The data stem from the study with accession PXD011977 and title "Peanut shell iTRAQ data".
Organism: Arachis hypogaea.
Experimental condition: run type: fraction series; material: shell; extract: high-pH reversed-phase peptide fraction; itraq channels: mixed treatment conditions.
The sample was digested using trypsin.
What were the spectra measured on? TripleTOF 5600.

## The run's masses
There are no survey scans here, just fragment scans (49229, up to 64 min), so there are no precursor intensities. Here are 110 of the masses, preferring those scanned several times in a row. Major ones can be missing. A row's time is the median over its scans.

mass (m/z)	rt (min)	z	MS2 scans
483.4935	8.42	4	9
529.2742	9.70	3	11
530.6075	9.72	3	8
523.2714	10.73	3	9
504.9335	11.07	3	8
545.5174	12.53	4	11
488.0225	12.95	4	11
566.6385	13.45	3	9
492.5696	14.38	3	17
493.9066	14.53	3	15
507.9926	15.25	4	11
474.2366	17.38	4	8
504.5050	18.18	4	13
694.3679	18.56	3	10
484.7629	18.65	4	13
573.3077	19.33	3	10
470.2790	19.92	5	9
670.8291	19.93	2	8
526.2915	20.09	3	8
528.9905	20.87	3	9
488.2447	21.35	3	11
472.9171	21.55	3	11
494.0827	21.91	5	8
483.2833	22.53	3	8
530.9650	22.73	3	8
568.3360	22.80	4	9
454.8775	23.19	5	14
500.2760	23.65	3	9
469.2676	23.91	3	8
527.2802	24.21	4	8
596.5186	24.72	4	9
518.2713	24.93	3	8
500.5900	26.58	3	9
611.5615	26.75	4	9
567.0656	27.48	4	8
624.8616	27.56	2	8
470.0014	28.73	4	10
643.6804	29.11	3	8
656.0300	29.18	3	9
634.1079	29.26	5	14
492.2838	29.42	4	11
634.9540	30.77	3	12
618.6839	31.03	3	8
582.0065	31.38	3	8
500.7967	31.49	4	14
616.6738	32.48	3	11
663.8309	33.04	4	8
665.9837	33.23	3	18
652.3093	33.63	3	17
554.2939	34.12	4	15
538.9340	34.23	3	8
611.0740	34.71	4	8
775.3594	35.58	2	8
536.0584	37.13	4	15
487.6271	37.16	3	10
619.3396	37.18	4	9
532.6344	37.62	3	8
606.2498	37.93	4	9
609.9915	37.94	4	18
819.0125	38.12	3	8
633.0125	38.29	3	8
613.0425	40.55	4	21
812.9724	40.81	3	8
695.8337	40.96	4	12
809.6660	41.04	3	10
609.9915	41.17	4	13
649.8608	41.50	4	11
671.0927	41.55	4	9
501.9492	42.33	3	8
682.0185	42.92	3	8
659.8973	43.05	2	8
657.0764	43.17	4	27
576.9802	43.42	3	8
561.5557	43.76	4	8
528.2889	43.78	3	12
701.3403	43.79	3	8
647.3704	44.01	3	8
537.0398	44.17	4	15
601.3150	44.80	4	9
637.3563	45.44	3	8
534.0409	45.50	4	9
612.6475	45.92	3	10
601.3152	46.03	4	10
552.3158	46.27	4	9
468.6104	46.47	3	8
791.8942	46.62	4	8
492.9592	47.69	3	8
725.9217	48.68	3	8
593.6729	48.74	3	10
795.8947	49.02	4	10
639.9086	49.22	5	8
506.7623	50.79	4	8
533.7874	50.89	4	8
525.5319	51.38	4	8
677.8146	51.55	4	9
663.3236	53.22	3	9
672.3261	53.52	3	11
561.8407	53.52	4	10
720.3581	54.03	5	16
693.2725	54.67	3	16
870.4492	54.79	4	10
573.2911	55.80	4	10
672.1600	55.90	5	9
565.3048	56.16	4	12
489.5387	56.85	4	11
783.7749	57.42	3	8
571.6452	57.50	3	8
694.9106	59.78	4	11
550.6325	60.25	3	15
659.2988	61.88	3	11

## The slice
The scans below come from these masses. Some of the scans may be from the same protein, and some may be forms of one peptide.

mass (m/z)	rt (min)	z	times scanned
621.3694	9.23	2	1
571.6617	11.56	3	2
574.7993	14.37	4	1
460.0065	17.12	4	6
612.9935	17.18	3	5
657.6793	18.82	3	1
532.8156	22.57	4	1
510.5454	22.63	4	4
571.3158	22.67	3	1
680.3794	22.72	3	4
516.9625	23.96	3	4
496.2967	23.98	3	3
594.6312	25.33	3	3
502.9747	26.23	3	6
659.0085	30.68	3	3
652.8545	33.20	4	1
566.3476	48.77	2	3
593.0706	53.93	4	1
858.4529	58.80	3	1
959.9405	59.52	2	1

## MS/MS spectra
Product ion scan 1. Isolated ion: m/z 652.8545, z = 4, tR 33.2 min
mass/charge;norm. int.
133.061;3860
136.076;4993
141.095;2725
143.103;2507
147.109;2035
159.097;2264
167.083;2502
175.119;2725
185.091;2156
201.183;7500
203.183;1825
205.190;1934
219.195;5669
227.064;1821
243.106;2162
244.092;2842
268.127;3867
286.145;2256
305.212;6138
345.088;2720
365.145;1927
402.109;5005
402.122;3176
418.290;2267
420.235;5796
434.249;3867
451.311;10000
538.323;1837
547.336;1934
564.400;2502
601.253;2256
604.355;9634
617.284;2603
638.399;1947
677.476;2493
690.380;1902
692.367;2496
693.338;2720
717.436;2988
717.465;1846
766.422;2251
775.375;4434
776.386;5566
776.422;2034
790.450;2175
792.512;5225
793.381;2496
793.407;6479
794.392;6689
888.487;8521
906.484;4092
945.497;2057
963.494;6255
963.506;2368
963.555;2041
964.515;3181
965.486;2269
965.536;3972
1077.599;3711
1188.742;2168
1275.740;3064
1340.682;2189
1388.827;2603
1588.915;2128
Peak annotations: y1 at 175.119; y6++ at 538.323; y7 at 1188.742; y8 at 1275.740; y8++ at 638.399; y9 at 1388.827; y11 at 1588.915; b1 at 434.249; b2 at 547.336; b3 at 604.355; b4 at 717.436; whole tag at 305.212
Best match: (+304.21)-ELGITSDEALSLEELPK(+304.21)R
How sure: 50%
Alternative assignments: (+304.21)-ELGITSDEALSLEEIPK(+304.21)R, probability 50%
These differ only by I and L, which have the same mass.

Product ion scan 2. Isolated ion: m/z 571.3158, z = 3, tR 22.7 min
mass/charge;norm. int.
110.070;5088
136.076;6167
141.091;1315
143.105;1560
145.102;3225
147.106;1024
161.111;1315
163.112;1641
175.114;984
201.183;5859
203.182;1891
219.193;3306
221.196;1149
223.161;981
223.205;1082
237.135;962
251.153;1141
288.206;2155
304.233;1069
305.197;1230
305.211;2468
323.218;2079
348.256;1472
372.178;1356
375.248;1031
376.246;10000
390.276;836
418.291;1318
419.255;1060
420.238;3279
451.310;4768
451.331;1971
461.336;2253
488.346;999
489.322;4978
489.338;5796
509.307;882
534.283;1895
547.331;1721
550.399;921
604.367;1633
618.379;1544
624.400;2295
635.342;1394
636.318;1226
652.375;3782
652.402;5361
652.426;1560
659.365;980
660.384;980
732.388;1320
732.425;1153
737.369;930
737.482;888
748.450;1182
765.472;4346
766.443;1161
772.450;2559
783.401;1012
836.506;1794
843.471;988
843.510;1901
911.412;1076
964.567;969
Peak annotations: y1 at 175.114; y2 at 288.206; y5 at 659.365; y6 at 772.450; y7 at 843.510; b1 at 418.291; b2 at 547.331; b3 at 618.379; b4 at 732.425; imm H at 110.070; whole tag at 305.211
Best match: (+304.21)-IEANHALLEEIR
How sure: 90%

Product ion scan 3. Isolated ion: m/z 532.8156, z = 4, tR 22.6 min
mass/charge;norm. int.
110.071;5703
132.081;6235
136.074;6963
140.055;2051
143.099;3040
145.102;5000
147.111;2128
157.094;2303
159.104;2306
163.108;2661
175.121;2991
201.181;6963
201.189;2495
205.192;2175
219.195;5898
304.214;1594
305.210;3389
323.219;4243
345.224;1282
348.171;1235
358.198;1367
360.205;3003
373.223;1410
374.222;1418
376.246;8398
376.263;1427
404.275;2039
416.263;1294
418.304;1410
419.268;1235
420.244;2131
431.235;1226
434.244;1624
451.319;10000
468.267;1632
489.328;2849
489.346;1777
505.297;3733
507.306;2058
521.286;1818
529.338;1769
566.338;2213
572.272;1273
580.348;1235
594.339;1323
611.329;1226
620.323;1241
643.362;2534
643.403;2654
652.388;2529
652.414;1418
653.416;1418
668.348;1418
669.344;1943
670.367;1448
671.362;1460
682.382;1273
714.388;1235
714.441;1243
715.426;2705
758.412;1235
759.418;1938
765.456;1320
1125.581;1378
Peak annotations: y1 at 451.319; y2++ at 304.214; y4++ at 404.275; b1 at 420.244; whole tag at 305.210
Best match: (+304.21)-DWLIRVSM(+15.99)ISRK(+304.21)
How sure: 90%

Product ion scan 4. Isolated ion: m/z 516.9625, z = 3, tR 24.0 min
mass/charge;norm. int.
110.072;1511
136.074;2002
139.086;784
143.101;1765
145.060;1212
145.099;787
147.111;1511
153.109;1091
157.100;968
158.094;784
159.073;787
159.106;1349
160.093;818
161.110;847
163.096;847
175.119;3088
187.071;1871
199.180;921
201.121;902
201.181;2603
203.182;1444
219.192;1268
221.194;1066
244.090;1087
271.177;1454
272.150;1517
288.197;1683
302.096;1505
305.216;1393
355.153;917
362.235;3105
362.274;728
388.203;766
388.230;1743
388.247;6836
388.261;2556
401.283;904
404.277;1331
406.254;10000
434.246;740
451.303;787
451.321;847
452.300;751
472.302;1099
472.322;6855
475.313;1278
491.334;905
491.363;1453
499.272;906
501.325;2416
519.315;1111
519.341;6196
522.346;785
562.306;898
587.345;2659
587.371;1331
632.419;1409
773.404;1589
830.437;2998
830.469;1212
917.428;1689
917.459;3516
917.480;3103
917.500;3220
Peak annotations: y1 at 175.119; y2 at 288.197; y3 at 401.283; y4 at 472.322; y5 at 587.345; y7 at 773.404; y8 at 830.437; y9 at 917.459; b1 at 406.254; b2 at 519.341; b3 at 632.419; y1-NH3 at 158.094; y2-NH3 at 271.177; b2-H2O at 501.325; a2 at 491.334; internal SG at 145.060; internal GE-CO at 159.073; internal GE at 187.071; internal IS at 201.121; internal GGE at 244.090; internal GED at 302.096
Best match: (+304.21)-TIISGGEDAIIR
How sure: 99%

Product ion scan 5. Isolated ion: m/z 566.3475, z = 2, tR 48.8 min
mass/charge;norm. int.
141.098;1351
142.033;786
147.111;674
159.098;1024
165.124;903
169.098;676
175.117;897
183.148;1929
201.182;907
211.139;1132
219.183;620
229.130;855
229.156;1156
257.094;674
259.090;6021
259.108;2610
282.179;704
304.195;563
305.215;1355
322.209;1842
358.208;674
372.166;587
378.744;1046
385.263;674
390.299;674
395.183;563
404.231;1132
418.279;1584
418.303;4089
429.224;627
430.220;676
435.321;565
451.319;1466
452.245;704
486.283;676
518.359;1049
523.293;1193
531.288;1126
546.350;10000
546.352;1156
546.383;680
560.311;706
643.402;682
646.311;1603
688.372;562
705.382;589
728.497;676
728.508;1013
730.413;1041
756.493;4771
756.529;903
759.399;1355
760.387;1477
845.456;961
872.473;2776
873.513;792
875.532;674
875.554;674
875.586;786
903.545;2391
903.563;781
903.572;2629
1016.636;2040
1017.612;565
Peak annotations: y2 at 229.156; b1 at 418.303; b2 at 546.352; b3 at 643.402; b4 at 756.493; b5 at 903.563; b6 at 1016.636; y3-H2O at 358.208; a1 at 390.299; a2 at 518.359; a4 at 728.497; whole tag at 305.215
Best match: (+304.21)-IQPLFLP
How sure: 95%

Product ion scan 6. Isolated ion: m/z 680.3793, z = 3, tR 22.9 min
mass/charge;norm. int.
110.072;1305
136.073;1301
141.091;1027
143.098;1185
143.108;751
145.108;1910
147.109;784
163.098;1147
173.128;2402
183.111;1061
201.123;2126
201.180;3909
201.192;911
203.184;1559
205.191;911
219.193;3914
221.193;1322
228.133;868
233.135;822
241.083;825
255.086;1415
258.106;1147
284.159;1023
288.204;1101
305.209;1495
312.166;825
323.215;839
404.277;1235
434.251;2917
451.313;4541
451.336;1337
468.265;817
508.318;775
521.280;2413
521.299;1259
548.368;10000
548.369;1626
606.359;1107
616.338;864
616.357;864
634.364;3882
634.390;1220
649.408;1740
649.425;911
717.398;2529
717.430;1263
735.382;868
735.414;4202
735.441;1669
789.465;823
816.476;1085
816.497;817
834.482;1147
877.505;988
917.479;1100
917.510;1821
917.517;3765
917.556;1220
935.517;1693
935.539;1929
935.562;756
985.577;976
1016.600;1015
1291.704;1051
Peak annotations: y1 at 451.313; y2 at 548.369; y3 at 649.425; y5 at 877.505; b1 at 434.251; b2 at 521.280; b3 at 634.364; b4 at 735.414; b5 at 834.482; b6 at 935.539; b9 at 1291.704; b3-H2O at 616.357; b4-H2O at 717.398; b5-H2O at 816.476; b6-H2O at 917.517; b7-H2O at 1016.600; a3 at 606.359; whole tag at 305.209
Best match: (+304.21)-ESITVTVQEVTPK(+304.21)
How sure: 99%

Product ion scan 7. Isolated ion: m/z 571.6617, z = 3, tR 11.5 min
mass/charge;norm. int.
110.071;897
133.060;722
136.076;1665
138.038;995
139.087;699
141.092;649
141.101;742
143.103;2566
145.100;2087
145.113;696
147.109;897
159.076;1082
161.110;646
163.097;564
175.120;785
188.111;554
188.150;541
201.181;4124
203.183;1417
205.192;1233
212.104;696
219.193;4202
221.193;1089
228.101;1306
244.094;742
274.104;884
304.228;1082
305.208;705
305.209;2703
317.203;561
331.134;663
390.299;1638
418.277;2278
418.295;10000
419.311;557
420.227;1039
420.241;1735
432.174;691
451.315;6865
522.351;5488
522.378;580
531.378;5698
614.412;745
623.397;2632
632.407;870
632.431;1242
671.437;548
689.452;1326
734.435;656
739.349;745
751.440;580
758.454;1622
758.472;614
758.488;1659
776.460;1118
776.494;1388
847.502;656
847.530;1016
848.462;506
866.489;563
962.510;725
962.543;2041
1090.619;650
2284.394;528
Peak annotations: y1 at 451.315; y2 at 522.351; y3 at 623.397; y4 at 751.440; y5 at 866.489; b1 at 418.295; b2 at 531.378; b3 at 632.431; b4 at 689.452; b5 at 776.494; b6 at 847.530; b7 at 962.543; b8 at 1090.619; y4-NH3 at 734.435; y5-H2O at 848.462; b3-H2O at 614.412; b4-H2O at 671.437; b5-H2O at 758.472; a1 at 390.299; internal TG at 159.076; internal DQ at 244.094; internal SAD at 274.104; whole tag at 305.209
Best match: (+304.21)-LITGSADQTAK(+304.21)
How sure: 99%

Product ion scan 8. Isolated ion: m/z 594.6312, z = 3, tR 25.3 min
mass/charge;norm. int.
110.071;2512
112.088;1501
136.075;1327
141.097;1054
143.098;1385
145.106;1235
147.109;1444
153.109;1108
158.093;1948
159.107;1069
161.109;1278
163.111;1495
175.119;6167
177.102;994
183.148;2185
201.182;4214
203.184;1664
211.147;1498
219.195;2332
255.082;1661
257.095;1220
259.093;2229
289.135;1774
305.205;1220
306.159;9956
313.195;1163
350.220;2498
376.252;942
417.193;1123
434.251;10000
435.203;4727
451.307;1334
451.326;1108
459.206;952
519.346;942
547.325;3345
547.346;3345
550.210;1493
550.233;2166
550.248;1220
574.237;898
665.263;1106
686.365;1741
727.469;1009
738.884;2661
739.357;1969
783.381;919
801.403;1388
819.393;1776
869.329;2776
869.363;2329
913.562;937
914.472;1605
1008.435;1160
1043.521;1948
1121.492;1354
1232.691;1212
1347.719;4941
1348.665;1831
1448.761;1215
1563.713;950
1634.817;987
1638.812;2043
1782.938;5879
Peak annotations: y1 at 175.119; y2 at 306.159; y3 at 435.203; y4 at 550.233; y5 at 665.263; y7 at 869.329; y11 at 1348.665; b1 at 434.251; b2 at 547.346; b5 at 913.562; b8 at 1232.691; b9 at 1347.719; b10++ at 738.884; y1-NH3 at 158.093; y2-NH3 at 289.135; y3-H2O at 417.193; y8-NH3 at 1008.435; y9-NH3 at 1121.492; a2 at 519.346; internal LP-CO at 183.148; internal LP at 211.147; internal PLRGFD at 686.365; imm R-NH3 at 112.088
Best match: (+304.21)-ELPLRGFDDEMR
How sure: 99%

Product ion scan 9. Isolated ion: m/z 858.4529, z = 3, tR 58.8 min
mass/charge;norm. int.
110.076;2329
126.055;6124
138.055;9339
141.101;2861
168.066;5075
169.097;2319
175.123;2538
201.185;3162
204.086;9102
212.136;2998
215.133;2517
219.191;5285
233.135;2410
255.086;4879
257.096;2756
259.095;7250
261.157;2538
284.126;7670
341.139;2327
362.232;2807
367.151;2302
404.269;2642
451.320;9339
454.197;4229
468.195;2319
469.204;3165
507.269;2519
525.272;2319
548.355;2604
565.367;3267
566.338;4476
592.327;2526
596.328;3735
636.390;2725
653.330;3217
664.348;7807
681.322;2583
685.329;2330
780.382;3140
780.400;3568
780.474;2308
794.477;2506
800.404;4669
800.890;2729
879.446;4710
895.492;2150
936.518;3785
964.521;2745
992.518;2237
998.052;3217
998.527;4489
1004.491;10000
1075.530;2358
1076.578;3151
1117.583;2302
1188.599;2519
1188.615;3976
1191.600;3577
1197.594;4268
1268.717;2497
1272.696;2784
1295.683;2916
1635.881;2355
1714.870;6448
Peak annotations: -
Best match: unidentified

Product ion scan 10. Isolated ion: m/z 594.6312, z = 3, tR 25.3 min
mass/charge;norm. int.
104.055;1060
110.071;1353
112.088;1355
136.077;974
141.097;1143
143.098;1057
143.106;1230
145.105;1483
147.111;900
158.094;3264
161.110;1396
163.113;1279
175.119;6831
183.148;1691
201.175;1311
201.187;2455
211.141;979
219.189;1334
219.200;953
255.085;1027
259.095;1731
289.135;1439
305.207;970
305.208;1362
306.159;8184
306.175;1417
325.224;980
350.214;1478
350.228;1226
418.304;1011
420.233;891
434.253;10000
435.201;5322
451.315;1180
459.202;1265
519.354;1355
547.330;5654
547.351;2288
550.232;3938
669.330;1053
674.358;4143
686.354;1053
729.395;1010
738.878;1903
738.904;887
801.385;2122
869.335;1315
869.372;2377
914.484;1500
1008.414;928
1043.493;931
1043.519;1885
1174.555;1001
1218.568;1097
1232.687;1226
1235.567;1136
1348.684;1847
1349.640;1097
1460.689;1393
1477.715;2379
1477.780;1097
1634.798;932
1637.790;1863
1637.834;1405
Same precursor as scan 8 and at about the same time. Recurring here: that scan's b8, b10++, y1, y2, y3, y4, y7 and y11.
Peak annotations: y1 at 175.119; y2 at 306.159; y3 at 435.201; y4 at 550.232; y7 at 869.335; y10 at 1235.567; y11 at 1348.684; b1 at 434.253; b2 at 547.330; b8 at 1232.687; b9++ at 674.358; b10++ at 738.878; y1-NH3 at 158.094; y2-NH3 at 289.135; y8-NH3 at 1008.414; y10-NH3 at 1218.568; a2 at 519.354; internal LP-CO at 183.148; internal LP at 211.141; internal PLRGFD at 686.354; imm M at 104.055; imm R-NH3 at 112.088; whole tag at 305.208
Best match: (+304.21)-ELPLRGFDDEMR
How sure: 99%

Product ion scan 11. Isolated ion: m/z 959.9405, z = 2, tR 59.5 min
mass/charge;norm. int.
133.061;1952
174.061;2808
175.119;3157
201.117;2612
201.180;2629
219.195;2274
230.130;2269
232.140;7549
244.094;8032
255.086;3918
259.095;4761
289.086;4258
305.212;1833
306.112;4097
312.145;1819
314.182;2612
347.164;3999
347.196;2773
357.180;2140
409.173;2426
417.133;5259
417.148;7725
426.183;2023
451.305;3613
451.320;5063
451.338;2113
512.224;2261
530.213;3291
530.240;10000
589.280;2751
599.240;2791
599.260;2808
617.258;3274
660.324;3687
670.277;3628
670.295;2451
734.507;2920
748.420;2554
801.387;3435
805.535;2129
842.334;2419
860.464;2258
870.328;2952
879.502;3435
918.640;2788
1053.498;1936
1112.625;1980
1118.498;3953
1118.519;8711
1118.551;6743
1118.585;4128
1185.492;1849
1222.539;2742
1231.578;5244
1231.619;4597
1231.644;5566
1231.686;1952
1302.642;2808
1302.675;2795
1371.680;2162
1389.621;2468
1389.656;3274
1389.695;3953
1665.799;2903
Peak annotations: y1 at 175.119; y2 at 232.140; y3 at 347.164; y5 at 589.280; y6 at 660.324; y10 at 1118.519; y11 at 1231.619; y12 at 1302.642; y13 at 1389.695; b1 at 174.061; b2 at 289.086; b3 at 417.148; b4 at 530.240; b5 at 617.258; b7 at 801.387; y13-H2O at 1371.680; b4-H2O at 512.224; b5-H2O at 599.240; b6-H2O at 670.295; internal DQL at 357.180
Best match: (+42.01)-MDQLSAISEELAEIDGR
How sure: 99%

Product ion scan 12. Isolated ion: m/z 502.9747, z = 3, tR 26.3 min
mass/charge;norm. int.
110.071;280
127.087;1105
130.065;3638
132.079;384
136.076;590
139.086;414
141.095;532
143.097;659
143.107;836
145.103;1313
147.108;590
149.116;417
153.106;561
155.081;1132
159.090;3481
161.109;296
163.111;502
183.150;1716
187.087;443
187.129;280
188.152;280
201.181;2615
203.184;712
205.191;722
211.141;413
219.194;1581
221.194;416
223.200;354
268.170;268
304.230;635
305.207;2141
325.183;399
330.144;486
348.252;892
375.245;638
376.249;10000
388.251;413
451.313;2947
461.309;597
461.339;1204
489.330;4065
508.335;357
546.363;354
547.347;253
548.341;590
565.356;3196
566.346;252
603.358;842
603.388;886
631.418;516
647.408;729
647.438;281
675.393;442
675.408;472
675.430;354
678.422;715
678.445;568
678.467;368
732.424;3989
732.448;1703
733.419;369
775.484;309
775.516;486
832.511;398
Peak annotations: y1 at 451.313; y2 at 565.356; y3 at 678.445; y4 at 775.484; y4++ at 388.251; y5 at 832.511; y7++ at 566.346; b1 at 376.249; b2 at 489.330; b3 at 675.408; b4 at 732.424; y2-H2O at 547.347; y2-NH3 at 548.341; a1 at 348.252; a2 at 461.339; a3 at 647.408; internal GP-CO at 127.087; internal GP at 155.081; internal PL-CO at 183.150; internal PL at 211.141; internal PLN at 325.183; imm W at 159.090; whole tag at 305.207; b4 isotope at 733.419
Best match: (+304.21)-ALWGPLNK(+304.21)
How sure: 99%

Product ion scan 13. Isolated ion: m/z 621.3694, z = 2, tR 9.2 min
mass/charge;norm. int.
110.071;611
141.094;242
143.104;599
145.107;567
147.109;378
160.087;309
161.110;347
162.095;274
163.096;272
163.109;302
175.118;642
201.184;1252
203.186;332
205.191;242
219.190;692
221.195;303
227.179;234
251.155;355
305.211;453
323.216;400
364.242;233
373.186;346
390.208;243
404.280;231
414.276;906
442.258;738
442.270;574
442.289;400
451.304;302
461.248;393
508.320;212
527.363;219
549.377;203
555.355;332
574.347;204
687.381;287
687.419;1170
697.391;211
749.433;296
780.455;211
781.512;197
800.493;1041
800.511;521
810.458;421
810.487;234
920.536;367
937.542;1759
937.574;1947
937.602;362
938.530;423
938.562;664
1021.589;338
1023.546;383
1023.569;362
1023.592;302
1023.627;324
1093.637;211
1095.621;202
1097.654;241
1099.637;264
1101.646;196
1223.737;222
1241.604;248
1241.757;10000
Peak annotations: y1 at 175.118; y4 at 390.208; y5 at 461.248; y7 at 687.419; y8 at 800.493; b1 at 442.270; b2 at 555.355; b4 at 781.512; y4-NH3 at 373.186; a1 at 414.276; a2 at 527.363; prec at 1241.757; imm H at 110.071; whole tag at 305.211
Best match: (+304.21)-HILIATGGR
How sure: 99%

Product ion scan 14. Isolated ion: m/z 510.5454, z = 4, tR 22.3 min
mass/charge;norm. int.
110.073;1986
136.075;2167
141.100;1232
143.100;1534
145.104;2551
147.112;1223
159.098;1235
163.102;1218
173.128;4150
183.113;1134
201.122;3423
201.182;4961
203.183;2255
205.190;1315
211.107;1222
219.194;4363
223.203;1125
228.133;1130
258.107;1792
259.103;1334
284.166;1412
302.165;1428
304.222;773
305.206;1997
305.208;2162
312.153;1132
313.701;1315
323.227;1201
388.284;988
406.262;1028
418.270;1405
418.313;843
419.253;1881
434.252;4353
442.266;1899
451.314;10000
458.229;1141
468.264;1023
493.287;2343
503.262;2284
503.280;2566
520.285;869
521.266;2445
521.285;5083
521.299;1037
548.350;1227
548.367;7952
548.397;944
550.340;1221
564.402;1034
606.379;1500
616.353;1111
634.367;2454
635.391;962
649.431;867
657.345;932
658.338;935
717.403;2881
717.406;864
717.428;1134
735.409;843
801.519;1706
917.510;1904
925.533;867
Same neutral mass as scan 6, at another charge. Recurring here: that scan's b1, b2, b3, b4, y1 and y2.
Peak annotations: y1 at 451.314; y2 at 548.367; b1 at 434.252; b2 at 521.285; b3 at 634.367; b4 at 735.409; b3-H2O at 616.353; b4-H2O at 717.406; b6-H2O at 917.510; a1 at 406.262; a2 at 493.287; a3 at 606.379; internal SIT at 302.165; internal TVQE at 458.229; whole tag at 305.208
Best match: (+304.21)-ESITVTVQEVTPK(+304.21)
How sure: 99%

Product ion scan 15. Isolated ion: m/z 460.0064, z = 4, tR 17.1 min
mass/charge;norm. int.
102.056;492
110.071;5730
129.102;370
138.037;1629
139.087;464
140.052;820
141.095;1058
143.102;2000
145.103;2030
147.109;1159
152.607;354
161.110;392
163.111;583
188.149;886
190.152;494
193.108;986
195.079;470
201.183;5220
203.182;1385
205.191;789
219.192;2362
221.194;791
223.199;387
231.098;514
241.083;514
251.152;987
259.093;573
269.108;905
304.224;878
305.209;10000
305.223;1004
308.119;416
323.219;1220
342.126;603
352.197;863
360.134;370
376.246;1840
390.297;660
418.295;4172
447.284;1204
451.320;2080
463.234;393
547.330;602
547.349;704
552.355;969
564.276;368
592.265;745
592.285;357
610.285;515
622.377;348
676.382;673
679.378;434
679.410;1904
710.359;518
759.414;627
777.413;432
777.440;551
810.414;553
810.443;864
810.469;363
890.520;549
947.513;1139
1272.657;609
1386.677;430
Peak annotations: y1 at 451.320; y3 at 622.377; y4 at 679.410; y5 at 810.443; y6 at 947.513; y10++ at 710.359; b1 at 418.295; b2 at 547.349; b3 at 676.382; b4 at 777.440; b5 at 890.520; b9 at 1272.657; b10 at 1386.677; b4-H2O at 759.414; a1 at 390.297; internal EET-H2O at 342.126; internal TLH at 352.197; internal EET at 360.134; imm E at 102.056; imm H at 110.071; whole tag at 305.209
Best match: (+304.21)-IEETLHMGGNK(+304.21)
How sure: 99%

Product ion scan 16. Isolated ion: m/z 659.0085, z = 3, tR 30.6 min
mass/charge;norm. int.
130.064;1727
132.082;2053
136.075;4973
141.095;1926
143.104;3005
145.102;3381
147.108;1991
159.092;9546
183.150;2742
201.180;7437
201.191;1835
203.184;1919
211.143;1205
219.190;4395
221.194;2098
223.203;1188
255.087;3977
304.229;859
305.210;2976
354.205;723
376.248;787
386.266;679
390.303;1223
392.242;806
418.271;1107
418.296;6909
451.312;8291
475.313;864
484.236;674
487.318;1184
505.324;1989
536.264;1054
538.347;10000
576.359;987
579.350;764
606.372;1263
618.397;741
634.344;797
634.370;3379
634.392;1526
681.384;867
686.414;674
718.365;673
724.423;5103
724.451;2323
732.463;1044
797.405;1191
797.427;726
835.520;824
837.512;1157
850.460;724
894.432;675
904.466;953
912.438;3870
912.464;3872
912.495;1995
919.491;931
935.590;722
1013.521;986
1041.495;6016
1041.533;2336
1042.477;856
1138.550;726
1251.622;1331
Peak annotations: y1 at 451.312; y2 at 538.347; y3 at 724.423; y4 at 837.512; b1 at 418.296; b2 at 505.324; b3 at 634.370; b4 at 797.427; b5 at 912.464; b6 at 1041.495; b7 at 1138.550; b8 at 1251.622; y3-NH3++ at 354.205; b2-H2O at 487.318; b5-H2O at 894.432; a1 at 390.303; a3 at 606.372; internal PL-CO at 183.150; internal PL at 211.143; imm Y at 136.075; imm W at 159.092; whole tag at 305.210
Best match: (+304.21)-ISEYDEPLWSK(+304.21)
How sure: 99%

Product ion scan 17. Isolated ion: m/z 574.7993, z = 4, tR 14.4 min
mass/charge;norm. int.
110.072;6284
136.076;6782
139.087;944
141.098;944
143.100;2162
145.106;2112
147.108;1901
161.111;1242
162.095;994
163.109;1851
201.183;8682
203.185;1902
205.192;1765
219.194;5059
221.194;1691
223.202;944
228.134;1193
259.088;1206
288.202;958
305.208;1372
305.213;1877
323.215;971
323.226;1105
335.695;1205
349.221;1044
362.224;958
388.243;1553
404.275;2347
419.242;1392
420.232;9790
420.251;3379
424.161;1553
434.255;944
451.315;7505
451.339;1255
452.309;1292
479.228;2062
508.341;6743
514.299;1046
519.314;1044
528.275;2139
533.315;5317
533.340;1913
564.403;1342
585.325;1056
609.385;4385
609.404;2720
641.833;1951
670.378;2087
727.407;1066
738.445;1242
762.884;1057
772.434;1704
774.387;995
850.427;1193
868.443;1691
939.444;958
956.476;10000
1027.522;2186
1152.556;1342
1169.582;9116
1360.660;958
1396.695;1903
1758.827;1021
Peak annotations: y1 at 451.315; y2 at 508.341; y3 at 609.385; y3++ at 305.208; y4 at 772.434; b1 at 420.232; b2 at 533.315; b3 at 670.378; b3++ at 335.695; b4 at 727.407; b6 at 956.476; b7++ at 528.275; b8 at 1169.582; b9++ at 641.833; b10 at 1396.695; b11++ at 762.884; b6-NH3 at 939.444; b8-NH3 at 1152.556; internal NL at 228.134; internal HGND at 424.161; imm H at 110.072; imm Y at 136.076; whole tag at 305.213
Best match: (+304.21)-DIHGNDVNLNQYTGK(+304.21)
How sure: 99%

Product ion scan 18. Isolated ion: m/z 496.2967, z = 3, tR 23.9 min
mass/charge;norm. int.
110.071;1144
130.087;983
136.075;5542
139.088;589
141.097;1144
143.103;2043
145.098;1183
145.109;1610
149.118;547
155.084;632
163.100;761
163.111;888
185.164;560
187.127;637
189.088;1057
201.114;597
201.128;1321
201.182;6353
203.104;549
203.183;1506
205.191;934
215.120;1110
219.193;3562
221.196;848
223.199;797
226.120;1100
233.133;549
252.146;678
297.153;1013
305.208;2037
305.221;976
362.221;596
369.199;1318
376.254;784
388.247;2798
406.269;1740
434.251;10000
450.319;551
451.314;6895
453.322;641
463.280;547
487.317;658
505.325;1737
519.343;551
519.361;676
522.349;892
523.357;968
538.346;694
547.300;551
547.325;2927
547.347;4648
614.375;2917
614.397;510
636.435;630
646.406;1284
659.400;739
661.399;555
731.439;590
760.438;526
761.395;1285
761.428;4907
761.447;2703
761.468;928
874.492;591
Peak annotations: y1 at 451.314; y2 at 614.375; b1 at 434.251; b2 at 547.347; b4 at 760.438; a2 at 519.343; imm Y at 136.075; whole tag at 305.208
Best match: (+304.21)-ELNVLYK(+304.21)
How sure: 98%

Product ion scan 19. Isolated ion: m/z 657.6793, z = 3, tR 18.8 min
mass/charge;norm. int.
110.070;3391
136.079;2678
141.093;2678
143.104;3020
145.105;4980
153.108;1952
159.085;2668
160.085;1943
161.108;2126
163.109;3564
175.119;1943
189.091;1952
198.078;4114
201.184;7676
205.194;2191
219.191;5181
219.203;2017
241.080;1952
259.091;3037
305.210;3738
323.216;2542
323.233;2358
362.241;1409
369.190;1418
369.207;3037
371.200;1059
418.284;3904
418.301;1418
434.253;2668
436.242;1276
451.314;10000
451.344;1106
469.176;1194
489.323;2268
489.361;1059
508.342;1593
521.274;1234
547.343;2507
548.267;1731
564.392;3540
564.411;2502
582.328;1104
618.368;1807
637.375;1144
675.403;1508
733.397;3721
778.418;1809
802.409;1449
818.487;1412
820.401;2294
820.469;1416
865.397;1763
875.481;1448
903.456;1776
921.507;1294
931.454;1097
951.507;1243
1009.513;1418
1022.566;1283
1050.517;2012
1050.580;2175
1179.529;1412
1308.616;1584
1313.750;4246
Peak annotations: y1 at 451.314; y2 at 564.411; y6 at 1050.580; b1 at 418.301; b2 at 489.323; b3 at 618.368; b4 at 733.397; b5 at 820.401; b6 at 921.507; b7 at 1050.517; b8 at 1179.529; b9 at 1308.616; b5-H2O at 802.409; b6-H2O at 903.456; whole tag at 305.210
Best match: (+304.21)-LAEDSTEEEVLK(+304.21)
How sure: 99%

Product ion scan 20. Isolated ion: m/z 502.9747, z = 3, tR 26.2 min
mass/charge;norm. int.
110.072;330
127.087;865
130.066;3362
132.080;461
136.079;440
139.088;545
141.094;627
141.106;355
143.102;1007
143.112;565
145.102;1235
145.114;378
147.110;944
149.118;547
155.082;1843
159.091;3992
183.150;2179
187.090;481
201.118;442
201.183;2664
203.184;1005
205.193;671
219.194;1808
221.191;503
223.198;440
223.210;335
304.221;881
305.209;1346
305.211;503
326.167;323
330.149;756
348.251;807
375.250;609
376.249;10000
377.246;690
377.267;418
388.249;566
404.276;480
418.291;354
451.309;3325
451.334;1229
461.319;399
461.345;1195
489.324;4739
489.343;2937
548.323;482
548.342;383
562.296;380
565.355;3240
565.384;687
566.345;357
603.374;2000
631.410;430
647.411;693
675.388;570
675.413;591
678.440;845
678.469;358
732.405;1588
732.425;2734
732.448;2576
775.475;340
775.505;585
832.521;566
The same precursor as scan 12 and at about the same time. The peaks in common include that scan's b3, b4, y1, y2, y3, y4++, y5 and y7++.
Peak annotations: y1 at 451.309; y2 at 565.355; y3 at 678.440; y4 at 775.505; y4++ at 388.249; y5 at 832.521; y7++ at 566.345; b1 at 376.249; b2 at 489.343; b3 at 675.413; b4 at 732.425; y2-NH3 at 548.342; a1 at 348.251; a2 at 461.345; a3 at 647.411; internal GP-CO at 127.087; internal GP at 155.082; imm W at 159.091; whole tag at 305.211; b1 isotope at 377.246
Best match: (+304.21)-ALWGPLNK(+304.21)
How sure: 99%

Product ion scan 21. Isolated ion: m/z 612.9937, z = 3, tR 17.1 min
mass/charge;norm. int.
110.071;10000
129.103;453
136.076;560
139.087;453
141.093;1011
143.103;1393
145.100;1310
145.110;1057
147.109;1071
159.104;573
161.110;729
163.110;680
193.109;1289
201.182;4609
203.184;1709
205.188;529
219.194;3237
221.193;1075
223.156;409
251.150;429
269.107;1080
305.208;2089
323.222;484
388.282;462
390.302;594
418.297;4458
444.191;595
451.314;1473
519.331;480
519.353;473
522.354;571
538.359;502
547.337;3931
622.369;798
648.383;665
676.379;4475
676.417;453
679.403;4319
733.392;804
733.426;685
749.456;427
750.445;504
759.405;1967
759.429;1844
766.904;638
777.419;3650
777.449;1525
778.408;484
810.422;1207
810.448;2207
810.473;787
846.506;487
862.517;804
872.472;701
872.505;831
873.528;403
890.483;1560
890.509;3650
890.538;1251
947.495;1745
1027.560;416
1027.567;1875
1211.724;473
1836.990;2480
The same neutral mass as scan 15, at another charge and at about the same time. Recurring here: that scan's b2, b3, b5, y1, y3, y4, y5 and y6.
Peak annotations: y1 at 451.314; y3 at 622.369; y4 at 679.403; y5 at 810.448; y6 at 947.495; b1 at 418.297; b2 at 547.337; b3 at 676.379; b4 at 777.419; b5 at 890.509; b6 at 1027.567; b4-H2O at 759.429; b5-H2O at 872.505; a1 at 390.302; a2 at 519.353; a3 at 648.383; a5 at 862.517; prec at 1836.990; internal LH-CO at 223.156; internal LH at 251.150; internal HM at 269.107; imm H at 110.071; whole tag at 305.208
Best match: (+304.21)-IEETLHMGGNK(+304.21)
How sure: 99%

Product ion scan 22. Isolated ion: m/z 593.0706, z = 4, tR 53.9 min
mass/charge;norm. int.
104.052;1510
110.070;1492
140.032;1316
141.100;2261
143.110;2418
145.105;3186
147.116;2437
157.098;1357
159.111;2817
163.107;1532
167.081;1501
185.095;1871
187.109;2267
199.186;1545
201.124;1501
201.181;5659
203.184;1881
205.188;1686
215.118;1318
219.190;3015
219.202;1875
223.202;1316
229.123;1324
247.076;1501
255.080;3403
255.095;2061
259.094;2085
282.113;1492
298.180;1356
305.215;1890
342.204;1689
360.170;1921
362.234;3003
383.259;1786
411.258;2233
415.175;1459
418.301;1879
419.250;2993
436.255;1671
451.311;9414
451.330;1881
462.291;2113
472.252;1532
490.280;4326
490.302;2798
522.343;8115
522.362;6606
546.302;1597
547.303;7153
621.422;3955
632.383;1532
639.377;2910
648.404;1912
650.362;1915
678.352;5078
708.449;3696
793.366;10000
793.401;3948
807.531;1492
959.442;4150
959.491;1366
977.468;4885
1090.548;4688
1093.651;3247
Peak annotations: y1 at 451.311; y2 at 522.362; y3 at 621.422; y4 at 708.449; y5 at 807.531; b1 at 362.234; b2 at 419.250; b3 at 490.302; b4 at 547.303; b5 at 678.352; b6 at 793.366; b8 at 977.468; b9 at 1090.548; b8-H2O at 959.442; a3 at 462.291; a5 at 650.362; internal PS-CO at 157.098; internal VS-CO at 159.111; internal PS-H2O at 167.081; internal PS at 185.095; internal VS at 187.109; internal SI at 201.124; internal MD at 247.076; internal PSI at 298.180; internal ILD at 342.204; internal PSII at 411.258; internal PSIILD at 639.377; imm M at 104.052; whole tag at 305.215
Best match: (+304.21)-GGAGMDPSIILDMVSVAK(+304.21)
How sure: 99%

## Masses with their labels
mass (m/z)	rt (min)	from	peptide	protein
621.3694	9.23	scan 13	(+304.21)-HILIATGGR	Glutathione reductase (A0A445CYF4)
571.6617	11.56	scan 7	(+304.21)-LITGSADQTAK(+304.21)	Eukaryotic translation initiation factor 3 subunit I (A0A444ZSN4)
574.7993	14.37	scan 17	(+304.21)-DIHGNDVNLNQYTGK(+304.21)	Glutathione peroxidase (A0A445DNI0)
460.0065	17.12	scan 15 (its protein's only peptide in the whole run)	(+304.21)-IEETLHMGGNK(+304.21)	Uncharacterized protein (A0A445CSM1) (rests on one peptide)
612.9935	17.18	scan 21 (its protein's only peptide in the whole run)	(+304.21)-IEETLHMGGNK(+304.21)	Uncharacterized protein (A0A445CSM1) (rests on one peptide)
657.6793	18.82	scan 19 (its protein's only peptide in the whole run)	(+304.21)-LAEDSTEEEVLK(+304.21)	Uncharacterized protein (A0A445DDI0) (rests on one peptide)
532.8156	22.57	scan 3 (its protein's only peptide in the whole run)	(+304.21)-DWLIRVSM(+15.99)ISRK(+304.21)	Transposase MuDR plant domain-containing protein (A0A445DID5) (rests on one peptide)
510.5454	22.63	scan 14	(+304.21)-ESITVTVQEVTPK(+304.21)	Glucose-6-phosphate isomerase (A0A445BTQ1)
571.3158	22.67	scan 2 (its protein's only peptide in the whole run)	(+304.21)-IEANHALLEEIR	Mediator of RNA polymerase II transcription subunit 15a (A0A6B9V3N6) (rests on one peptide)
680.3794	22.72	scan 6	(+304.21)-ESITVTVQEVTPK(+304.21)	Glucose-6-phosphate isomerase (A0A445BTQ1)
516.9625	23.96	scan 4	(+304.21)-TIISGGEDAIIR	Eukaryotic translation initiation factor 3 subunit I (A0A444ZSN4)
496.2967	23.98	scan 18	(+304.21)-ELNVLYK(+304.21)	Glutathione peroxidase (A0A445DNI0)
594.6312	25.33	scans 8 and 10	(+304.21)-ELPLRGFDDEMR	Glutathione reductase (A0A445CYF4)
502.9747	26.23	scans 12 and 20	(+304.21)-ALWGPLNK(+304.21)	Eukaryotic translation initiation factor 3 subunit I (A0A444ZSN4)
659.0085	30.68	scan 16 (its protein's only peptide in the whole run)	(+304.21)-ISEYDEPLWSK(+304.21)	Protein NRT1/ PTR FAMILY 4.6 (A0A444ZV86) (rests on one peptide)
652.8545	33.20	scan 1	(+304.21)-ELGITSDEALSLEELPK(+304.21)R (I or L uncertain)	Glutathione reductase (A0A445CYF4)
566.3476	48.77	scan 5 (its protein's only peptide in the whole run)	(+304.21)-IQPLFLP	Alpha-1,4 glucan phosphorylase (A0A445DNP8) (rests on one peptide)
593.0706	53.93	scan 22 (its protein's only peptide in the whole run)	(+304.21)-GGAGMDPSIILDMVSVAK(+304.21)	Ribosomal RNA-processing protein 42 (A0A445B0Y8) (rests on one peptide)
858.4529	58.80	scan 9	unknown	-
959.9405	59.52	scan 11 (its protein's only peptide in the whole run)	(+42.01)-MDQLSAISEELAEIDGR	t-SNARE coiled-coil homology domain-containing protein (A0A445ARV6) (rests on one peptide)

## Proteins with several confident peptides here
- Scans 1, 8, 10 and 13: 3 peptides of Glutathione reductase (Ahy_A05g021745, A0A445CYF4). These scans cover residues 168-176, 186-203 and 234-245 of its 510 residues.
- Scans 4, 7, 12 and 20: 3 peptides of Eukaryotic translation initiation factor 3 subunit I (Ahy_B03g061977, A0A444ZSN4). These scans cover residues 67-77 and 152-171 of its 432 residues.
- Scans 17 and 18: 2 peptides of Glutathione peroxidase (Ahy_A03g010788, A0A445DNI0). These scans cover residues 48-62 and 81-87 of its 224 residues.